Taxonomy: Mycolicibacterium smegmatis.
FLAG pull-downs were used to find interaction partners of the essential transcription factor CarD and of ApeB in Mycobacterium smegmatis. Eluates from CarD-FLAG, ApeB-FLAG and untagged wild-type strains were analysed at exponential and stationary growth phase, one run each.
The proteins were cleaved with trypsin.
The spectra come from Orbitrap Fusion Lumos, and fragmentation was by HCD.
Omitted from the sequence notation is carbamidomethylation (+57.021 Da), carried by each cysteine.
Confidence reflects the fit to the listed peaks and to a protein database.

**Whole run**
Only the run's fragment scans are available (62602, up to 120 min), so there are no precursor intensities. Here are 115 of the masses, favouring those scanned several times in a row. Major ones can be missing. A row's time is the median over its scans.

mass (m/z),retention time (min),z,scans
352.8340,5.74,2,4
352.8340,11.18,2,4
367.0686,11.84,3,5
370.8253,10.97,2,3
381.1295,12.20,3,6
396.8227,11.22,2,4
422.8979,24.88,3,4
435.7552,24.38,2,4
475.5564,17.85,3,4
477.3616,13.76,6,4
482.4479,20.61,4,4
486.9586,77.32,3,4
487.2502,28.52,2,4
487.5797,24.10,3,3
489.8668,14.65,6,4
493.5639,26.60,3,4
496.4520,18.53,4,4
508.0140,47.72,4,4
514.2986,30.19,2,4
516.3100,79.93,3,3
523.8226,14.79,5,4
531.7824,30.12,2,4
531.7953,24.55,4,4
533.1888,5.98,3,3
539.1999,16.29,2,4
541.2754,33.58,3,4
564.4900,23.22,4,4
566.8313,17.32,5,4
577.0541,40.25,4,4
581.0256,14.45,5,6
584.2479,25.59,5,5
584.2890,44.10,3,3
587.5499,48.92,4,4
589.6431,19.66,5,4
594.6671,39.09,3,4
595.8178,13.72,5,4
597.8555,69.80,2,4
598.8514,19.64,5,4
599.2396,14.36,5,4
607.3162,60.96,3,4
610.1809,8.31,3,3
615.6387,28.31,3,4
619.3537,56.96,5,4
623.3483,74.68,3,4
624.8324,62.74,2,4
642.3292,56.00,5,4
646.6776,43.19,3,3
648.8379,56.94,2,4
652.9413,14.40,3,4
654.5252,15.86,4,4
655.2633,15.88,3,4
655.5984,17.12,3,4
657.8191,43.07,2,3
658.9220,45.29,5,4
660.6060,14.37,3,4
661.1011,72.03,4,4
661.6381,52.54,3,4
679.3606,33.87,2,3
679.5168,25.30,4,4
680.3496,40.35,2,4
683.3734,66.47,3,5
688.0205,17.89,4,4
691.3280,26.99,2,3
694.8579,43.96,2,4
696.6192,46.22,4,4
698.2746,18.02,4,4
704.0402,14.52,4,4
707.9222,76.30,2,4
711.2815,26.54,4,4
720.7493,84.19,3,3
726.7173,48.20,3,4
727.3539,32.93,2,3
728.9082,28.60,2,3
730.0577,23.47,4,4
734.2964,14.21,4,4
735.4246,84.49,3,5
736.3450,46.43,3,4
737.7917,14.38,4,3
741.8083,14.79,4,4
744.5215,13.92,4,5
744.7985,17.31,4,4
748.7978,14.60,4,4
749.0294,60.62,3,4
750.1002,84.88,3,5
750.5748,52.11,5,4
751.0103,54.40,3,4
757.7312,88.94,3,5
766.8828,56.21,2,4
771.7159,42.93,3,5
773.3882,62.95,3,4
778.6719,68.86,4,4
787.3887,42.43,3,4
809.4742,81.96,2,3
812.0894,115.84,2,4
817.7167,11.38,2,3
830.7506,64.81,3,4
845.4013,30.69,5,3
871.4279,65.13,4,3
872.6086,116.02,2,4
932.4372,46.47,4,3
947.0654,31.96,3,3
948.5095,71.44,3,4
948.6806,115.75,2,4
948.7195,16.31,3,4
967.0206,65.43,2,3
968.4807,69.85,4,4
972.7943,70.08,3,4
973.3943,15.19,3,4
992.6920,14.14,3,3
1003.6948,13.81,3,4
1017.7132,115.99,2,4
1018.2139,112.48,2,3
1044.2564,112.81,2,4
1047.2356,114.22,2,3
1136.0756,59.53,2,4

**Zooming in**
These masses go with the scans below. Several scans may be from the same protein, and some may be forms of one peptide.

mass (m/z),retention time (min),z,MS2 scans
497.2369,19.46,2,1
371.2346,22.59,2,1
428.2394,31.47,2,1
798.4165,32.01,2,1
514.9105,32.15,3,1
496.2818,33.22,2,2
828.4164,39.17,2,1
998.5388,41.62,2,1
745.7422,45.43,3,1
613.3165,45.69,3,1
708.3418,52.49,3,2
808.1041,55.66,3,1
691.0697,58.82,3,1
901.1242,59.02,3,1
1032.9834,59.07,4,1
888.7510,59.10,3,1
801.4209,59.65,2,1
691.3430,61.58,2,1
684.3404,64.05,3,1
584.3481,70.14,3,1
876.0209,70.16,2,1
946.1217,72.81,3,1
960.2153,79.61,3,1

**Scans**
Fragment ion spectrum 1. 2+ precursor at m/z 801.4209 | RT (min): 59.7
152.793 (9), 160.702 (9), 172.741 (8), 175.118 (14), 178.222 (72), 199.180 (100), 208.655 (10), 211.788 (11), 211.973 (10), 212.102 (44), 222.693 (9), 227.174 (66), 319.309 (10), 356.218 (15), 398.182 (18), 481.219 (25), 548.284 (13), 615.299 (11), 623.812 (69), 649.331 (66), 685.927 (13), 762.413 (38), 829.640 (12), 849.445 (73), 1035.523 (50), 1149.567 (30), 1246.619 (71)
Fragment matches: a2 (199.180) | y7 (849.445) | y10 (1246.619) | y10++ (623.812) | y5 (649.331) | b2 (227.174) | y8 (1035.523) | int. PN (212.102) | y6 (762.413) | y9 (1149.567) | int. PNW (398.182) | b3 (356.218) | y1 (175.118) | y4 (548.284) | y10-NH3++ (615.299)
Proposed sequence: LLEPNWSITMIER
Estimated confidence: very strong
Source protein: Probable malate:quinone oxidoreductase (mqo, A0QVL2)

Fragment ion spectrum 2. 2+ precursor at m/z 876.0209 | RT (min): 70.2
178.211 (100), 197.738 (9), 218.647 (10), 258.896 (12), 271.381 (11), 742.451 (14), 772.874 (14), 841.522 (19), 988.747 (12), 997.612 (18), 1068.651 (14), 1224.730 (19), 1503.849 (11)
Fragment matches: y14 (1224.730) | y9 (841.522) | y11 (997.612) | y12 (1068.651) | y8 (742.451)
Proposed sequence: WVGLAGVAGVVAGGVLVAR
Estimated confidence: strong
Source protein: Uncharacterized protein (MSMEG_5212, A0R2S0)

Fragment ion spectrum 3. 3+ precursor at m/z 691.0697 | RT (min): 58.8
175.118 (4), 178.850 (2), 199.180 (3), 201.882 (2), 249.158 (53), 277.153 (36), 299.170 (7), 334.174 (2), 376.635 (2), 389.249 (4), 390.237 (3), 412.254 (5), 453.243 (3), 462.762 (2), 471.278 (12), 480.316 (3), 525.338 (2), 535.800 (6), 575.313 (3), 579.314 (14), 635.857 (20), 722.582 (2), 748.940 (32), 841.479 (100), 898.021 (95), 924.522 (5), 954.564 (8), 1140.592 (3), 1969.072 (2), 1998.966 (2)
Fragment matches: y15++ (841.479) | y16++ (898.021) | a2 (249.158) | b2 (277.153) | y13++ (748.940) | y11++ (635.857) | y10++ (579.314) | y8++ (471.278) | y17++ (954.564) | int. IGQ (299.170) | y9++ (535.800) | int. LIGQ (412.254) | y8-NH3 (924.522) | y1 (175.118) | y3 (389.249) | y10-NH3 (1140.592) | b3 (390.237) | b5 (575.313) | y8-NH3++ (462.762)
Proposed sequence: YLIGQLLLSEPARVETLR
Estimated confidence: very strong
Source protein: Probable malate:quinone oxidoreductase (mqo, A0QVL2)

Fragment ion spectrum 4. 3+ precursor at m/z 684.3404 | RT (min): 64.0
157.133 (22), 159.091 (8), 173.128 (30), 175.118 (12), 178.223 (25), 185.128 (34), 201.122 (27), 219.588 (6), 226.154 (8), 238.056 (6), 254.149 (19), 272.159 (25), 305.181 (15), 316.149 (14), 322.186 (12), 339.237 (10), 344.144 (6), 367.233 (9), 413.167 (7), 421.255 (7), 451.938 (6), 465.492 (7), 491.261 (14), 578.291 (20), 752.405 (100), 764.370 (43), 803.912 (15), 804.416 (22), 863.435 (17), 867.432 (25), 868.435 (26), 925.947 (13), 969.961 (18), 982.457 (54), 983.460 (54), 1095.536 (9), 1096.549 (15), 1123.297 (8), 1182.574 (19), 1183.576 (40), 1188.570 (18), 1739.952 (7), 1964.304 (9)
Fragment matches: y6 (764.370) | a2 (173.128) | b2 (201.122) | y14++ (868.435) | y13++ M+1 (804.416) | y5 (578.291) | b10 (1188.570) | y7 (863.435) | y13++ (803.912) | y3 (305.181) | b3 (316.149) | y4 (491.261) | y15++ (925.947) | int. PKL (339.237) | immonium W (159.091)
Proposed sequence: LSDEPKLFEEVWSWGTK
Estimated confidence: very strong
Source protein: Probable malate:quinone oxidoreductase (mqo, A0QVL2)
Another precursor seems to contribute: LASLDDPFSVFR/2 at m/z 683.85, with y1 (175.118) | b2 (185.128) | b3 (272.159) | y2 (322.186) | y3 (421.255) | y6 (752.405) | y7 (867.432) | y8 (982.457) | y9 (1095.536) | y10 (1182.574)

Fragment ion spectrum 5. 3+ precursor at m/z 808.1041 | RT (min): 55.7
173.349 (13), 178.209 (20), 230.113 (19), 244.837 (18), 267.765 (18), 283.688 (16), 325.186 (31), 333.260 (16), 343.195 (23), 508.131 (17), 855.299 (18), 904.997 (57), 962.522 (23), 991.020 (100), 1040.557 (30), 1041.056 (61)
Fragment matches: y19++ (991.020) | y20++ M+1 (1041.056) | y17++ (904.997) | b4-H2O (325.186) | y20++ (1040.557) | b4 (343.195) | y18++ (962.522) | b3 (230.113)
Proposed sequence: GATLVGDGPLTRPALDLLTSQGNR
Estimated confidence: weak
Source protein: Secreted protein (MSMEI_6738, I7GGS4), if the peptide is right

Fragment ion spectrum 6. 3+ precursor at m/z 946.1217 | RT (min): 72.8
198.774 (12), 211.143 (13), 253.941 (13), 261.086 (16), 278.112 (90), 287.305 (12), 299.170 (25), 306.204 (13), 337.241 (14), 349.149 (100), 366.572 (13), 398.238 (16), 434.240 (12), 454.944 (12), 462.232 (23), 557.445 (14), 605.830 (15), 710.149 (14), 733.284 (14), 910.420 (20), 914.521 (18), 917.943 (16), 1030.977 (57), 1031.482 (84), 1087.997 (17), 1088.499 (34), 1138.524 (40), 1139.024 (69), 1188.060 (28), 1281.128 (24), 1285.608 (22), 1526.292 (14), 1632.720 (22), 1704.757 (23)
Fragment matches: b3 (349.149) | b2 (278.112) | y17++ M+1 (1031.482) | y17++ (1030.977) | y9 (1138.524) | y18++ M+1 (1088.499) | y20++ (1188.060) | int. NAL (299.170) | b4 (462.232) | y13 (1632.720) | y10 (1285.608) | y7 (910.420) | y18++ (1087.997) | int. NALV (398.238) | b2-NH3 (261.086) | int. PL (211.143) | a4 (434.240)
Proposed sequence: YNALVTNPLFASMEFIDDKDEFTR
Estimated confidence: strong
Source protein: Probable malate:quinone oxidoreductase (mqo, A0QVL2)

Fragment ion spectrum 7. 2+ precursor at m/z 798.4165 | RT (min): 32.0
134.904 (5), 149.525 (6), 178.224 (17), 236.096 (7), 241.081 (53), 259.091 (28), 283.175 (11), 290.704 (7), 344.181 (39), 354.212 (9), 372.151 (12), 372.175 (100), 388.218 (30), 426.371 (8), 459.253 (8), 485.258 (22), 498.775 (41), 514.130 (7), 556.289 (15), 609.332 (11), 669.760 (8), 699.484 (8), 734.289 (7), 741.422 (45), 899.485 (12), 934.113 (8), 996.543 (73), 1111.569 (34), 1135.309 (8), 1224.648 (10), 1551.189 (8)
Fragment matches: b3 (372.175) | y11 (996.543) | b2-H2O (241.081) | y8 (741.422) | y11++ (498.775) | a3 (344.181) | y12 (1111.569) | y4 (388.218) | b2 (259.091) | b4 (485.258) | y12++ (556.289) | y10 (899.485) | int. PGK (283.175) | y13 (1224.648) | int. APGK (354.212) | y5 (459.253)
Proposed sequence: [Acetyl]-SEIIDPSAPGKAPSGK
Estimated confidence: very strong
Source protein: Amino acid permease (MSMEG_0781, A0QQJ8)

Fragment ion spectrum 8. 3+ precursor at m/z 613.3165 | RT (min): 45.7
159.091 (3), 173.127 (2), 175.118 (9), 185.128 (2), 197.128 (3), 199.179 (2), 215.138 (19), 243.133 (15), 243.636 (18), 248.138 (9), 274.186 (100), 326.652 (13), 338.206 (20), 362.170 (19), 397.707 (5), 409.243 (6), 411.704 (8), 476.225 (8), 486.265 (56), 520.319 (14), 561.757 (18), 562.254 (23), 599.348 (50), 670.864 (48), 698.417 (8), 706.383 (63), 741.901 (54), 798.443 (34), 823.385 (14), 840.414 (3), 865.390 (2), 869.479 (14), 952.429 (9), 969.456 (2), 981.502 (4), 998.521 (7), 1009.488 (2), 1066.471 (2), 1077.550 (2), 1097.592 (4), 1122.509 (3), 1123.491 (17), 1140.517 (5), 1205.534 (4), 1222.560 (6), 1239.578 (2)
Fragment matches: y2 (274.186) | y4 (486.265) | y5 (599.348) | b10-NH3++ (562.254) | b6-H2O++ (362.170) | b10-H2O++ (561.757) | y4++ (243.636) | b10-NH3 (1123.491) | b7-NH3 (823.385) | y8 (869.479) | b5-H2O++ (326.652) | y1 (175.118) | b8-NH3 (952.429) | a2 (248.138) | b8-H2O++ (476.225) | b7-H2O++ (411.704) | y6 (698.417) | y9 (998.521) | b11-NH3 (1222.560) | b10 (1140.517) | y9-NH3 (981.502) | y10 (1097.592) | b7 (840.414) | immonium W (159.091) | b10-H2O (1122.509) | b11 (1239.578) | b8 (969.456) | b9-NH3 (1066.471)
Proposed sequence: QFWAHAVENGVLPDVR
Estimated confidence: very strong
Source protein: Probable malate:quinone oxidoreductase (mqo, A0QVL2)

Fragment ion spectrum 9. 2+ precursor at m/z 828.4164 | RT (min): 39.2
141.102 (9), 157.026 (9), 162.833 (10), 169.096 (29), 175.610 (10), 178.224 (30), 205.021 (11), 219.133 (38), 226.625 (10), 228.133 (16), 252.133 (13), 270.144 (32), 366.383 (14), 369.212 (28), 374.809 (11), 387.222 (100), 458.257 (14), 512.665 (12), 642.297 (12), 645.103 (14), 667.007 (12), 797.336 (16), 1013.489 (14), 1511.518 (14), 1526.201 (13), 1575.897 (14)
Fragment matches: y4 (387.222) | y2 (219.133) | int. PAT (270.144) | y4-H2O (369.212) | b10 (1013.489) | y5 (458.257) | int. PAT-H2O (252.133)
Proposed sequence: LDVQANTAEAANAPATV
Estimated confidence: strong
Source protein: Probable malate:quinone oxidoreductase (mqo, A0QVL2)

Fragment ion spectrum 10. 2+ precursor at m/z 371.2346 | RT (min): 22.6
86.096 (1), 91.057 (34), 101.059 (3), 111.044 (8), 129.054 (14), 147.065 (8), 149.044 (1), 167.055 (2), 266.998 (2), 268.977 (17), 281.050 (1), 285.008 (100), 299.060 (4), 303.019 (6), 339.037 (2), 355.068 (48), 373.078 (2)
Fragment matches: immonium L/I (86.096)
Proposed sequence: TPLAAIR
Estimated confidence: weak
Source protein: histidine kinase (MSMEG_4989, A0R252), if the peptide is right

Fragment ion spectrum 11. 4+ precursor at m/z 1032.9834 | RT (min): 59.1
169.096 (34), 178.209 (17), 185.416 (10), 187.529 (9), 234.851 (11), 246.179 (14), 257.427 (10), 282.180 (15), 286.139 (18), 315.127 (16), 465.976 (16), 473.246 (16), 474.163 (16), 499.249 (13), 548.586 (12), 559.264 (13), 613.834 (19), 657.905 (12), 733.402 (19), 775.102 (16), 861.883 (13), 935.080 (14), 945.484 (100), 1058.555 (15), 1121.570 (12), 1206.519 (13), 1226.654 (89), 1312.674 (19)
Fragment matches: y9 (945.484) | y12 (1226.654) | int. PA (169.096) | y12++ (613.834) | y7 (733.402) | b3 (286.139) | int. DGAA (315.127) | y9++ (473.246) | int. PAL (282.180) | y10 (1058.555) | b6 (499.249) | b24++ (1206.519)
Proposed sequence: LDGAAAESSDPWNNAGTGHSALCELNYTPALPDGTIDISK
Estimated confidence: weak
Source protein: Probable malate:quinone oxidoreductase (mqo, A0QVL2), if the peptide is right

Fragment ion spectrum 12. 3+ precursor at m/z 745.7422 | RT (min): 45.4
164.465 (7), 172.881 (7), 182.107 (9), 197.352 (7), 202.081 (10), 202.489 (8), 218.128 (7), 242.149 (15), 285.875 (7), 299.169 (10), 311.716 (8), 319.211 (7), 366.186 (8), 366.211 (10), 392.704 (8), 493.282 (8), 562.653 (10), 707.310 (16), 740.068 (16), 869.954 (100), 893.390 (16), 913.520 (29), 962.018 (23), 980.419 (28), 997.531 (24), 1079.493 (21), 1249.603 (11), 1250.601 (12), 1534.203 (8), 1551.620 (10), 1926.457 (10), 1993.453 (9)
Fragment matches: y16++ (869.954) | y19++ (997.531) | y18++ (962.018) | precursor-NH3+++ (740.068) | b2 (242.149) | b4-H2O (366.211)
Proposed sequence: QLAAIPATREPQTIDLDGLGR
Estimated confidence: weak
Source protein: histidine kinase (MSMEG_4989, A0R252), if the peptide is right
Another precursor seems to contribute: LQGIVSWGSGCAQK/2 at m/z 745.87, with b3 (299.169) | y7 (707.310) | y8 (893.390) | y9 (980.419) | y10 (1079.493) | y12 (1249.603)

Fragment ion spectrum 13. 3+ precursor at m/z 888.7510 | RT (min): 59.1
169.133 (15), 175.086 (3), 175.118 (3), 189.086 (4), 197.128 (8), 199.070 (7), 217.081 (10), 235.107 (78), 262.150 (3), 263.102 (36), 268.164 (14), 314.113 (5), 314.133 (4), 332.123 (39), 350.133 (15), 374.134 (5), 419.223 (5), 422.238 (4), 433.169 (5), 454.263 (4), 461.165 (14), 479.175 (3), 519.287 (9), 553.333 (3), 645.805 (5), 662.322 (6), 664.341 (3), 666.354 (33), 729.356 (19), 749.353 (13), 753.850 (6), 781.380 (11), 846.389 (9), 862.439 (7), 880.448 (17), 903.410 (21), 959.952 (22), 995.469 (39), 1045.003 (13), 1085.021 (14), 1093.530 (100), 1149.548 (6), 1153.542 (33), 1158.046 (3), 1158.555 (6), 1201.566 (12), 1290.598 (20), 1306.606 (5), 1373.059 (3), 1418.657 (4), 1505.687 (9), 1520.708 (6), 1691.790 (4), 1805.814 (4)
Fragment matches: y20++ (1093.530) | a2 (235.107) | y9 (995.469) | b3-H2O (332.123) | b2 (263.102) | y6 (666.354) | y11 (1153.542) | y17++ (959.952) | y16++ (903.410) | y12 (1290.598) | y8 (880.448) | b3 (350.133) | int. PV-CO (169.133) | b4-H2O (461.165) | int. PVA (268.164) | y20-NH3++ (1085.021) | y19++ (1045.003) | y22++ (1201.566) | y7 (781.380) | int. SE (217.081) | y14 (1505.687) | y5 (519.287) | y15++ (846.389) | int. PV (197.128) | int. SE-H2O (199.070) | y8-H2O (862.439) | y21-NH3++ (1149.548) | y21++ M+1 (1158.555) | y12++ (645.805) | int. SEP (314.133) | int. SE-CO (189.086) | y13 (1418.657) | y16 (1805.814) | y21++ (1158.046) | b4 (479.175) | y1 (175.118) | y2 (262.150)
Proposed sequence: DFSEPVALNWSQHGTDVDFGSLSR
Estimated confidence: very strong
Source protein: Probable malate:quinone oxidoreductase (mqo, A0QVL2)

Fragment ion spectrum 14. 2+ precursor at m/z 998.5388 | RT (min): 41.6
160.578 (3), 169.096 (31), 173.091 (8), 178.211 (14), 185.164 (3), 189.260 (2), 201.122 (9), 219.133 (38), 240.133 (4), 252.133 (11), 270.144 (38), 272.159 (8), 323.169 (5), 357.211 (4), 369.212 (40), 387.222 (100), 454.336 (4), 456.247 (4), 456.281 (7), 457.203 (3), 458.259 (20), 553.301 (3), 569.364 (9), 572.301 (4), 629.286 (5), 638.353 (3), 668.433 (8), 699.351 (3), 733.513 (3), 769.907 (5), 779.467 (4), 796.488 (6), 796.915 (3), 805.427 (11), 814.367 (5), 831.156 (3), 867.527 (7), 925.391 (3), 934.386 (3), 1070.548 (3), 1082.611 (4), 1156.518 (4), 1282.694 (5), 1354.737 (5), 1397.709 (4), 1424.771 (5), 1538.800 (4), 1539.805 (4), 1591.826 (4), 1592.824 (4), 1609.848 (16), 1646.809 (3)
Relative to scan 9, the neutral mass is about 340.24 Da heavier. Shared peaks include scan 9's y2, y4 and y5.
Fragment matches: y4 (387.222) | y4-H2O (369.212) | y2 (219.133) | int. PAT (270.144) | int. AP (169.096) | y5 (458.259) | b16 (1609.848) | b16++ (805.427) | int. PAT-H2O (252.133) | y2-H2O (201.122) | b5 (569.364) | y3-H2O (272.159) | b6 (668.433) | int. TA (173.091) | b8 (867.527) | int. KLDV (456.281) | b7 (796.488) | b14 (1424.771) | b12 (1282.694) | b15++ (769.907) | b4 (454.336) | int. APA (240.133) | b7-NH3 (779.467) | int. KLD (357.211) | b15 M+1 (1539.805) | b16-NH3 (1592.824) | int. LDVQ (456.247) | b15 (1538.800) | b10 (1082.611) | b16-H2O (1591.826) | y6 (572.301) | b16-NH3++ (796.915) | a2 (185.164)
Proposed sequence: VLKLDVQANTAEAANAPATV
Estimated confidence: very strong
Source protein: Probable malate:quinone oxidoreductase (mqo, A0QVL2)

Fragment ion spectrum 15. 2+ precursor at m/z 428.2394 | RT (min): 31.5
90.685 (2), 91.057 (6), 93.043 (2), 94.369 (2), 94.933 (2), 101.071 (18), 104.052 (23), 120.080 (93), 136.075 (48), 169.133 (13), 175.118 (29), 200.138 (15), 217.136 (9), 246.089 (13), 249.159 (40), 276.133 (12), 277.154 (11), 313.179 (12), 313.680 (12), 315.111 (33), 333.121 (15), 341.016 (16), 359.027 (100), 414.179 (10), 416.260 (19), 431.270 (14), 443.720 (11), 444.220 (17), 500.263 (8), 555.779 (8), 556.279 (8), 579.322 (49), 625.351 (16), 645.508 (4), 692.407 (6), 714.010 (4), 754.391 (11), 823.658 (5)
Fragment matches: y5 (579.322) | immonium Y (136.075) | a2 (249.159) | y1 (175.118) | y4 (416.260) | b2 (277.154) | y6 (692.407)
Proposed sequence: YLYAIGR
Estimated confidence: moderate
Source protein: Amino acid permease (MSMEG_0781, A0QQJ8), if the peptide is right
Another precursor seems to contribute: MNSVFQIMEGHQKR/4 at m/z 426.96, with b2 (246.089) | b3 (333.121) | y3 (431.270) | y5 (625.351) | y6 (754.391)

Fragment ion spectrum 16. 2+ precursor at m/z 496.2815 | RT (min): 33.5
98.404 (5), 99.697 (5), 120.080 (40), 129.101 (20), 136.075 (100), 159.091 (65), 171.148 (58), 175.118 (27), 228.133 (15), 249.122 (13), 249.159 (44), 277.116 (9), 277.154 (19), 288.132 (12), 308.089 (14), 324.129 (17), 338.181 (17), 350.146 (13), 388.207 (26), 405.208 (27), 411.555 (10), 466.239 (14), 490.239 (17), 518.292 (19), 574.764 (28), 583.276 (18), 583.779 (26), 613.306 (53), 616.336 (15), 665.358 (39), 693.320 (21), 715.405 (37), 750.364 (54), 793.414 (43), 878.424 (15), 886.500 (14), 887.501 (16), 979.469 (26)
Fragment matches: a2 (171.148) | y6 (793.414) | immonium F (120.080) | y5 (665.358) | y3 (405.208) | y1 (175.118) | y6-H2O++ (388.207) | y4 (518.292)
Proposed sequence: VVQFLTER
Estimated confidence: very strong
Source protein: Dienelactone hydrolase family protein (MSMEG_5236, A0R2U5)
Another precursor seems to contribute: VGYWTQHFQYR/3 at m/z 495.57, with y2 (338.181) | y3 (466.239) | y4 (613.306) | y5 (750.364) | y6 (878.424) | y7 (979.469)

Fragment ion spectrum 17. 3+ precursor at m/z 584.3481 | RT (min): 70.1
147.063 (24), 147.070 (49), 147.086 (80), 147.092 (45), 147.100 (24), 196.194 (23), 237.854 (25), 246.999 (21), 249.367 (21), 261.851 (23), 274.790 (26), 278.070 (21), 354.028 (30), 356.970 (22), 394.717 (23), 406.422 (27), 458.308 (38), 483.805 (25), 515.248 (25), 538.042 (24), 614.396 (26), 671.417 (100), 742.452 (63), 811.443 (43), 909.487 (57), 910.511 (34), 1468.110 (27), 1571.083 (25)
Fragment matches: y7 (671.417) | y8 (742.452) | b9 (811.443) | y4 (458.308) | b10 (910.511) | y6 (614.396)
Proposed sequence: WVGLAGVAGVVAGGVLVAR
Estimated confidence: strong
Source protein: Uncharacterized protein (MSMEG_5212, A0R2S0)

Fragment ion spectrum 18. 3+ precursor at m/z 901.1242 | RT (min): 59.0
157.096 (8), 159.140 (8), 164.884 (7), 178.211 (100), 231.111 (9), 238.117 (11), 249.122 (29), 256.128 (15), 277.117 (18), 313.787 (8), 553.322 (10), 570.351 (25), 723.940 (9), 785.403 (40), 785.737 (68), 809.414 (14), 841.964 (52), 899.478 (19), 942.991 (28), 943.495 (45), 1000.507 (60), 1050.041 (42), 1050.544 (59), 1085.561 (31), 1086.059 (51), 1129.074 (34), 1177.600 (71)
Fragment matches: y21++ (1177.600) | y21+++ M+1 (785.737) | y17++ (1000.507) | y18++ M+1 (1050.544) | y14++ (841.964) | y19++ M+1 (1086.059) | y16++ M+1 (943.495) | y18++ (1050.041) | y21+++ (785.403) | y20++ (1129.074) | y19++ (1085.561) | a2 (249.122) | y16++ (942.991) | y10++ (570.351) | y15++ (899.478) | b2 (277.117) | int. APS (256.128) | int. APS-H2O (238.117)
Proposed sequence: EFAPSAVDSDWELDIAGQRVQVIR
Estimated confidence: strong
Source protein: Probable malate:quinone oxidoreductase (mqo, A0QVL2)

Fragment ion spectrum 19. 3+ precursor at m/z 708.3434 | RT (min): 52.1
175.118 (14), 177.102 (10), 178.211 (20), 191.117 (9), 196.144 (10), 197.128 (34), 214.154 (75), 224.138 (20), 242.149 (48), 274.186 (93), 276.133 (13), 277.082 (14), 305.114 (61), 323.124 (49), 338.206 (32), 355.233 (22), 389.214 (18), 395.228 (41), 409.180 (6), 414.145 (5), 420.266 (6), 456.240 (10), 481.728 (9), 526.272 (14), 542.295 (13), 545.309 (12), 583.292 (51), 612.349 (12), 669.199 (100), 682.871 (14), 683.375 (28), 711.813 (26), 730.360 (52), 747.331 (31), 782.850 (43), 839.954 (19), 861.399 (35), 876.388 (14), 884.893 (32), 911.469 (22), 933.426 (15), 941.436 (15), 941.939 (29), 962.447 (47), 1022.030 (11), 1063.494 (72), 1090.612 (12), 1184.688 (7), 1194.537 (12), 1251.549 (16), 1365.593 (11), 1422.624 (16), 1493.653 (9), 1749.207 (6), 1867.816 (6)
Fragment matches: y2 (274.186) | a2 (214.154) | y9 (1063.494) | y6 (730.360) | y5 (583.292) | b2 (242.149) | y8 (962.447) | y15++ (782.850) | b4-NH3 (395.228) | y7 (861.399) | y17++ (884.893) | b3-NH3 (338.206) | y14++ (747.331) | y18++ M+1 (941.939) | y13++ (711.813) | b3 (355.233) | b10-H2O (911.469) | b2-H2O (224.138) | y3 (389.214) | y13 (1422.624) | y11 (1251.549) | y18++ (941.436) | y4 (526.272) | y1 (175.118) | y17-NH3++ (876.388) | b5-NH3 (542.295) | int. GFA (276.133) | y10 (1194.537) | b6-H2O (612.349) | y12 (1365.593) | y8++ (481.728) | y14 (1493.653) | int. GHDV (409.180)
Proposed sequence: QLIGFAAGNGMTTMFGHDVR
Estimated confidence: very strong
Source protein: Probable malate:quinone oxidoreductase (mqo, A0QVL2)

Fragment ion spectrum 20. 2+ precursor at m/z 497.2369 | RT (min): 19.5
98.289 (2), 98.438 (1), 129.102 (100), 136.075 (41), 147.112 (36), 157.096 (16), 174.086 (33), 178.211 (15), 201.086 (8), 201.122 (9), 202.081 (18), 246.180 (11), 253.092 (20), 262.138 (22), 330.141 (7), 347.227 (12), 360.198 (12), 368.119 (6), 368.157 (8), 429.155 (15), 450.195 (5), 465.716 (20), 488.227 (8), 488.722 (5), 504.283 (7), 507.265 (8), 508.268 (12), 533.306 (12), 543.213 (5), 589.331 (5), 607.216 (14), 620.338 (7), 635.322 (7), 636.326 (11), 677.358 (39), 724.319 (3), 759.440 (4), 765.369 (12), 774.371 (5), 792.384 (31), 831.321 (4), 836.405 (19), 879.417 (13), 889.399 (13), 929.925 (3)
Fragment matches: y1-H2O (129.102) | y6 (677.358) | y1 (147.112) | a2 (174.086) | y7 (792.384) | b2 (202.081) | y8 (879.417) | y4 (533.306) | y3 (347.227) | y2 (246.180) | precursor-H2O++ (488.227) | y5 (620.338) | precursor-NH3++ (488.722) | y7-H2O (774.371)
Proposed sequence: NSDGSWTVK
Estimated confidence: very strong
Source protein: Probable malate:quinone oxidoreductase (mqo, A0QVL2)

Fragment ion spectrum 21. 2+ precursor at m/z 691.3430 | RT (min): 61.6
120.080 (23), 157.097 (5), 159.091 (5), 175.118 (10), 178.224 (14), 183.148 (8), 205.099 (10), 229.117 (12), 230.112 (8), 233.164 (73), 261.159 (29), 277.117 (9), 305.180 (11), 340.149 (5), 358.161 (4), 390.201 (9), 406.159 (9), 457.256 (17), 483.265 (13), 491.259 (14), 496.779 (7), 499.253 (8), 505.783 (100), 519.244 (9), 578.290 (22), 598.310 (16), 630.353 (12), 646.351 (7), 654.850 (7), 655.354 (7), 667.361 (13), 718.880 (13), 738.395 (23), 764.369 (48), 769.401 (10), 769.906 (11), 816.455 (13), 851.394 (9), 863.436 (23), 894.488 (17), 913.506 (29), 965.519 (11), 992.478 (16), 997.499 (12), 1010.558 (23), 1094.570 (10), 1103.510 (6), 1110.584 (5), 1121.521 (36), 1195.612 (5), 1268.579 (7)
Against scan 4, the neutral mass is about 669.33 Da lighter. The peaks in common include scan 4's y3, y4, y5, y6 and y7. Moved by the same mass: that scan's b10 to 519.244 (b4 here).
Fragment matches: a2 (233.164) | y6 (764.369) | y9 (1121.521) | b2 (261.159) | immonium F (120.080) | y7 (863.436) | y5 (578.290) | y8 (992.478) | y4 (491.259) | y3 (305.180) | int. FEE (406.159) | b3 (390.201) | int. FE (277.117) | b4 (519.244) | y10 (1268.579) | y9-H2O (1103.510) | int. EEV-H2O (340.149) | immonium W (159.091) | int. EEV (358.161)
Proposed sequence: LFEEVWSWGTK
Estimated confidence: very strong
Source protein: Probable malate:quinone oxidoreductase (mqo, A0QVL2)
Another precursor seems to contribute: LDANADRLAGLLTGALTEAGVAHQVQR/4 at m/z 690.87, with y1 (175.118) | b2 (229.117) | y5 (667.361) | y6 (738.395) | y8 (894.488) | y9 (965.519) | b10 (997.499) | y10 (1094.570) | b11 (1110.584) | y11 (1195.612)

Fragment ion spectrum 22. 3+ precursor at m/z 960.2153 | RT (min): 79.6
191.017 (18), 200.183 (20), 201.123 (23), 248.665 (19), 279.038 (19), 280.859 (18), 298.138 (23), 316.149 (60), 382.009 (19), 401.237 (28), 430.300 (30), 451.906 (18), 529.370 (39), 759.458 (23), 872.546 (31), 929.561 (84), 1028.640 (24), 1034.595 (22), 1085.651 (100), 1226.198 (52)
Fragment matches: y11 (1085.651) | y9 (929.561) | b3 (316.149) | y5 (529.370) | y8 (872.546) | y4 (430.300) | y10 (1028.640) | y7 (759.458) | b2 (201.123) | b3-H2O (298.138)
Proposed sequence: VTDLPLSVKPNNLASMLGVGLTEVGLLK
Estimated confidence: strong
Source protein: Probable malate:quinone oxidoreductase (mqo, A0QVL2)

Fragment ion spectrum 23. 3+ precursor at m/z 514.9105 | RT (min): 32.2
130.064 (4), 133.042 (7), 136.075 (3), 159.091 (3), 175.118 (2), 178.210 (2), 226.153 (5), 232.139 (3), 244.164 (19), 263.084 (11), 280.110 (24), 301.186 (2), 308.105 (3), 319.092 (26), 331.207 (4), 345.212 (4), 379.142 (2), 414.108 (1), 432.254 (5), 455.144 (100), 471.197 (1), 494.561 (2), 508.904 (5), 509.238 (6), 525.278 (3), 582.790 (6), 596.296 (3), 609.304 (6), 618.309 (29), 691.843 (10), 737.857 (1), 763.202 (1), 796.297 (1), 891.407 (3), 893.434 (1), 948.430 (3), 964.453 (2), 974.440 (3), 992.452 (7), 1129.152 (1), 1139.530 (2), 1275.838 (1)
Fragment matches: y10++ (618.309) | a2 (280.110) | y2 (244.164) | y11++ (691.843) | a1 (133.042) | y10-H2O++ (609.304) | precursor-H2O+++ M+1 (509.238) | y9++ (582.790) | precursor-H2O+++ (508.904) | y2-H2O (226.153) | y3 (345.212) | y8++ (525.278) | b2 (308.105) | immonium W (159.091) | immonium Y (136.075) | b3 (379.142) | b7++ (471.197) | b6-NH3 (796.297)
Proposed sequence: CFADRYQAWTPK
Estimated confidence: very strong
Source protein: Probable malate:quinone oxidoreductase (mqo, A0QVL2)

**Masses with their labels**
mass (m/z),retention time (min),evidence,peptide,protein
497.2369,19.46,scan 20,NSDGSWTVK,mqo
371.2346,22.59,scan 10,TPLAAIR (uncertain),"histidine kinase (A0R252), if the peptide is right"
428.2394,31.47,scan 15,YLYAIGR (uncertain),"Amino acid permease (A0QQJ8), if the peptide is right"
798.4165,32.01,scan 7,[Acetyl]-SEIIDPSAPGKAPSGK,Amino acid permease (A0QQJ8)
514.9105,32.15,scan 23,CFADRYQAWTPK,mqo
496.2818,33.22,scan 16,VVQFLTER,Dienelactone hydrolase family protein (A0R2U5)
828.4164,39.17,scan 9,LDVQANTAEAANAPATV,mqo
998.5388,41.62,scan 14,VLKLDVQANTAEAANAPATV,mqo
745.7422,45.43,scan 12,QLAAIPATREPQTIDLDGLGR (uncertain),"histidine kinase (A0R252), if the peptide is right"
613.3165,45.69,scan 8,QFWAHAVENGVLPDVR,mqo
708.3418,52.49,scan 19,QLIGFAAGNGMTTMFGHDVR,mqo
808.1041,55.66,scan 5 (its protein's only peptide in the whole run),GATLVGDGPLTRPALDLLTSQGNR (uncertain),"Secreted protein (I7GGS4), if the peptide is right (rests on one peptide)"
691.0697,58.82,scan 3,YLIGQLLLSEPARVETLR,mqo
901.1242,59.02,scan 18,EFAPSAVDSDWELDIAGQRVQVIR,mqo
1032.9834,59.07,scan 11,LDGAAAESSDPWNNAGTGHSALCELNYTPALPDGTIDISK (uncertain),"mqo, if the peptide is right"
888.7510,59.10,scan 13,DFSEPVALNWSQHGTDVDFGSLSR,mqo
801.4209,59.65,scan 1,LLEPNWSITMIER,mqo
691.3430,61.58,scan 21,LFEEVWSWGTK,mqo
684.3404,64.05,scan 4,LSDEPKLFEEVWSWGTK,mqo
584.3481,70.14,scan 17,WVGLAGVAGVVAGGVLVAR,Uncharacterized protein (A0R2S0)
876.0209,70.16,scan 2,WVGLAGVAGVVAGGVLVAR,Uncharacterized protein (A0R2S0)
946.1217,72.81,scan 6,YNALVTNPLFASMEFIDDKDEFTR,mqo
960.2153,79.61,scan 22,VTDLPLSVKPNNLASMLGVGLTEVGLLK,mqo

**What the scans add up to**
- Scans 1, 3, 4, 6, 8, 9, 13, 14, 18, 19, 20, 21, 22 and 23: 14 peptides of Probable malate:quinone oxidoreductase (mqo, A0QVL2). These scans cover residues 32-44, 97-112, 137-160, 170-213, 218-226, 336-405, 451-462 and 474-510 of its 510 residues. Scan 11 may belong here too.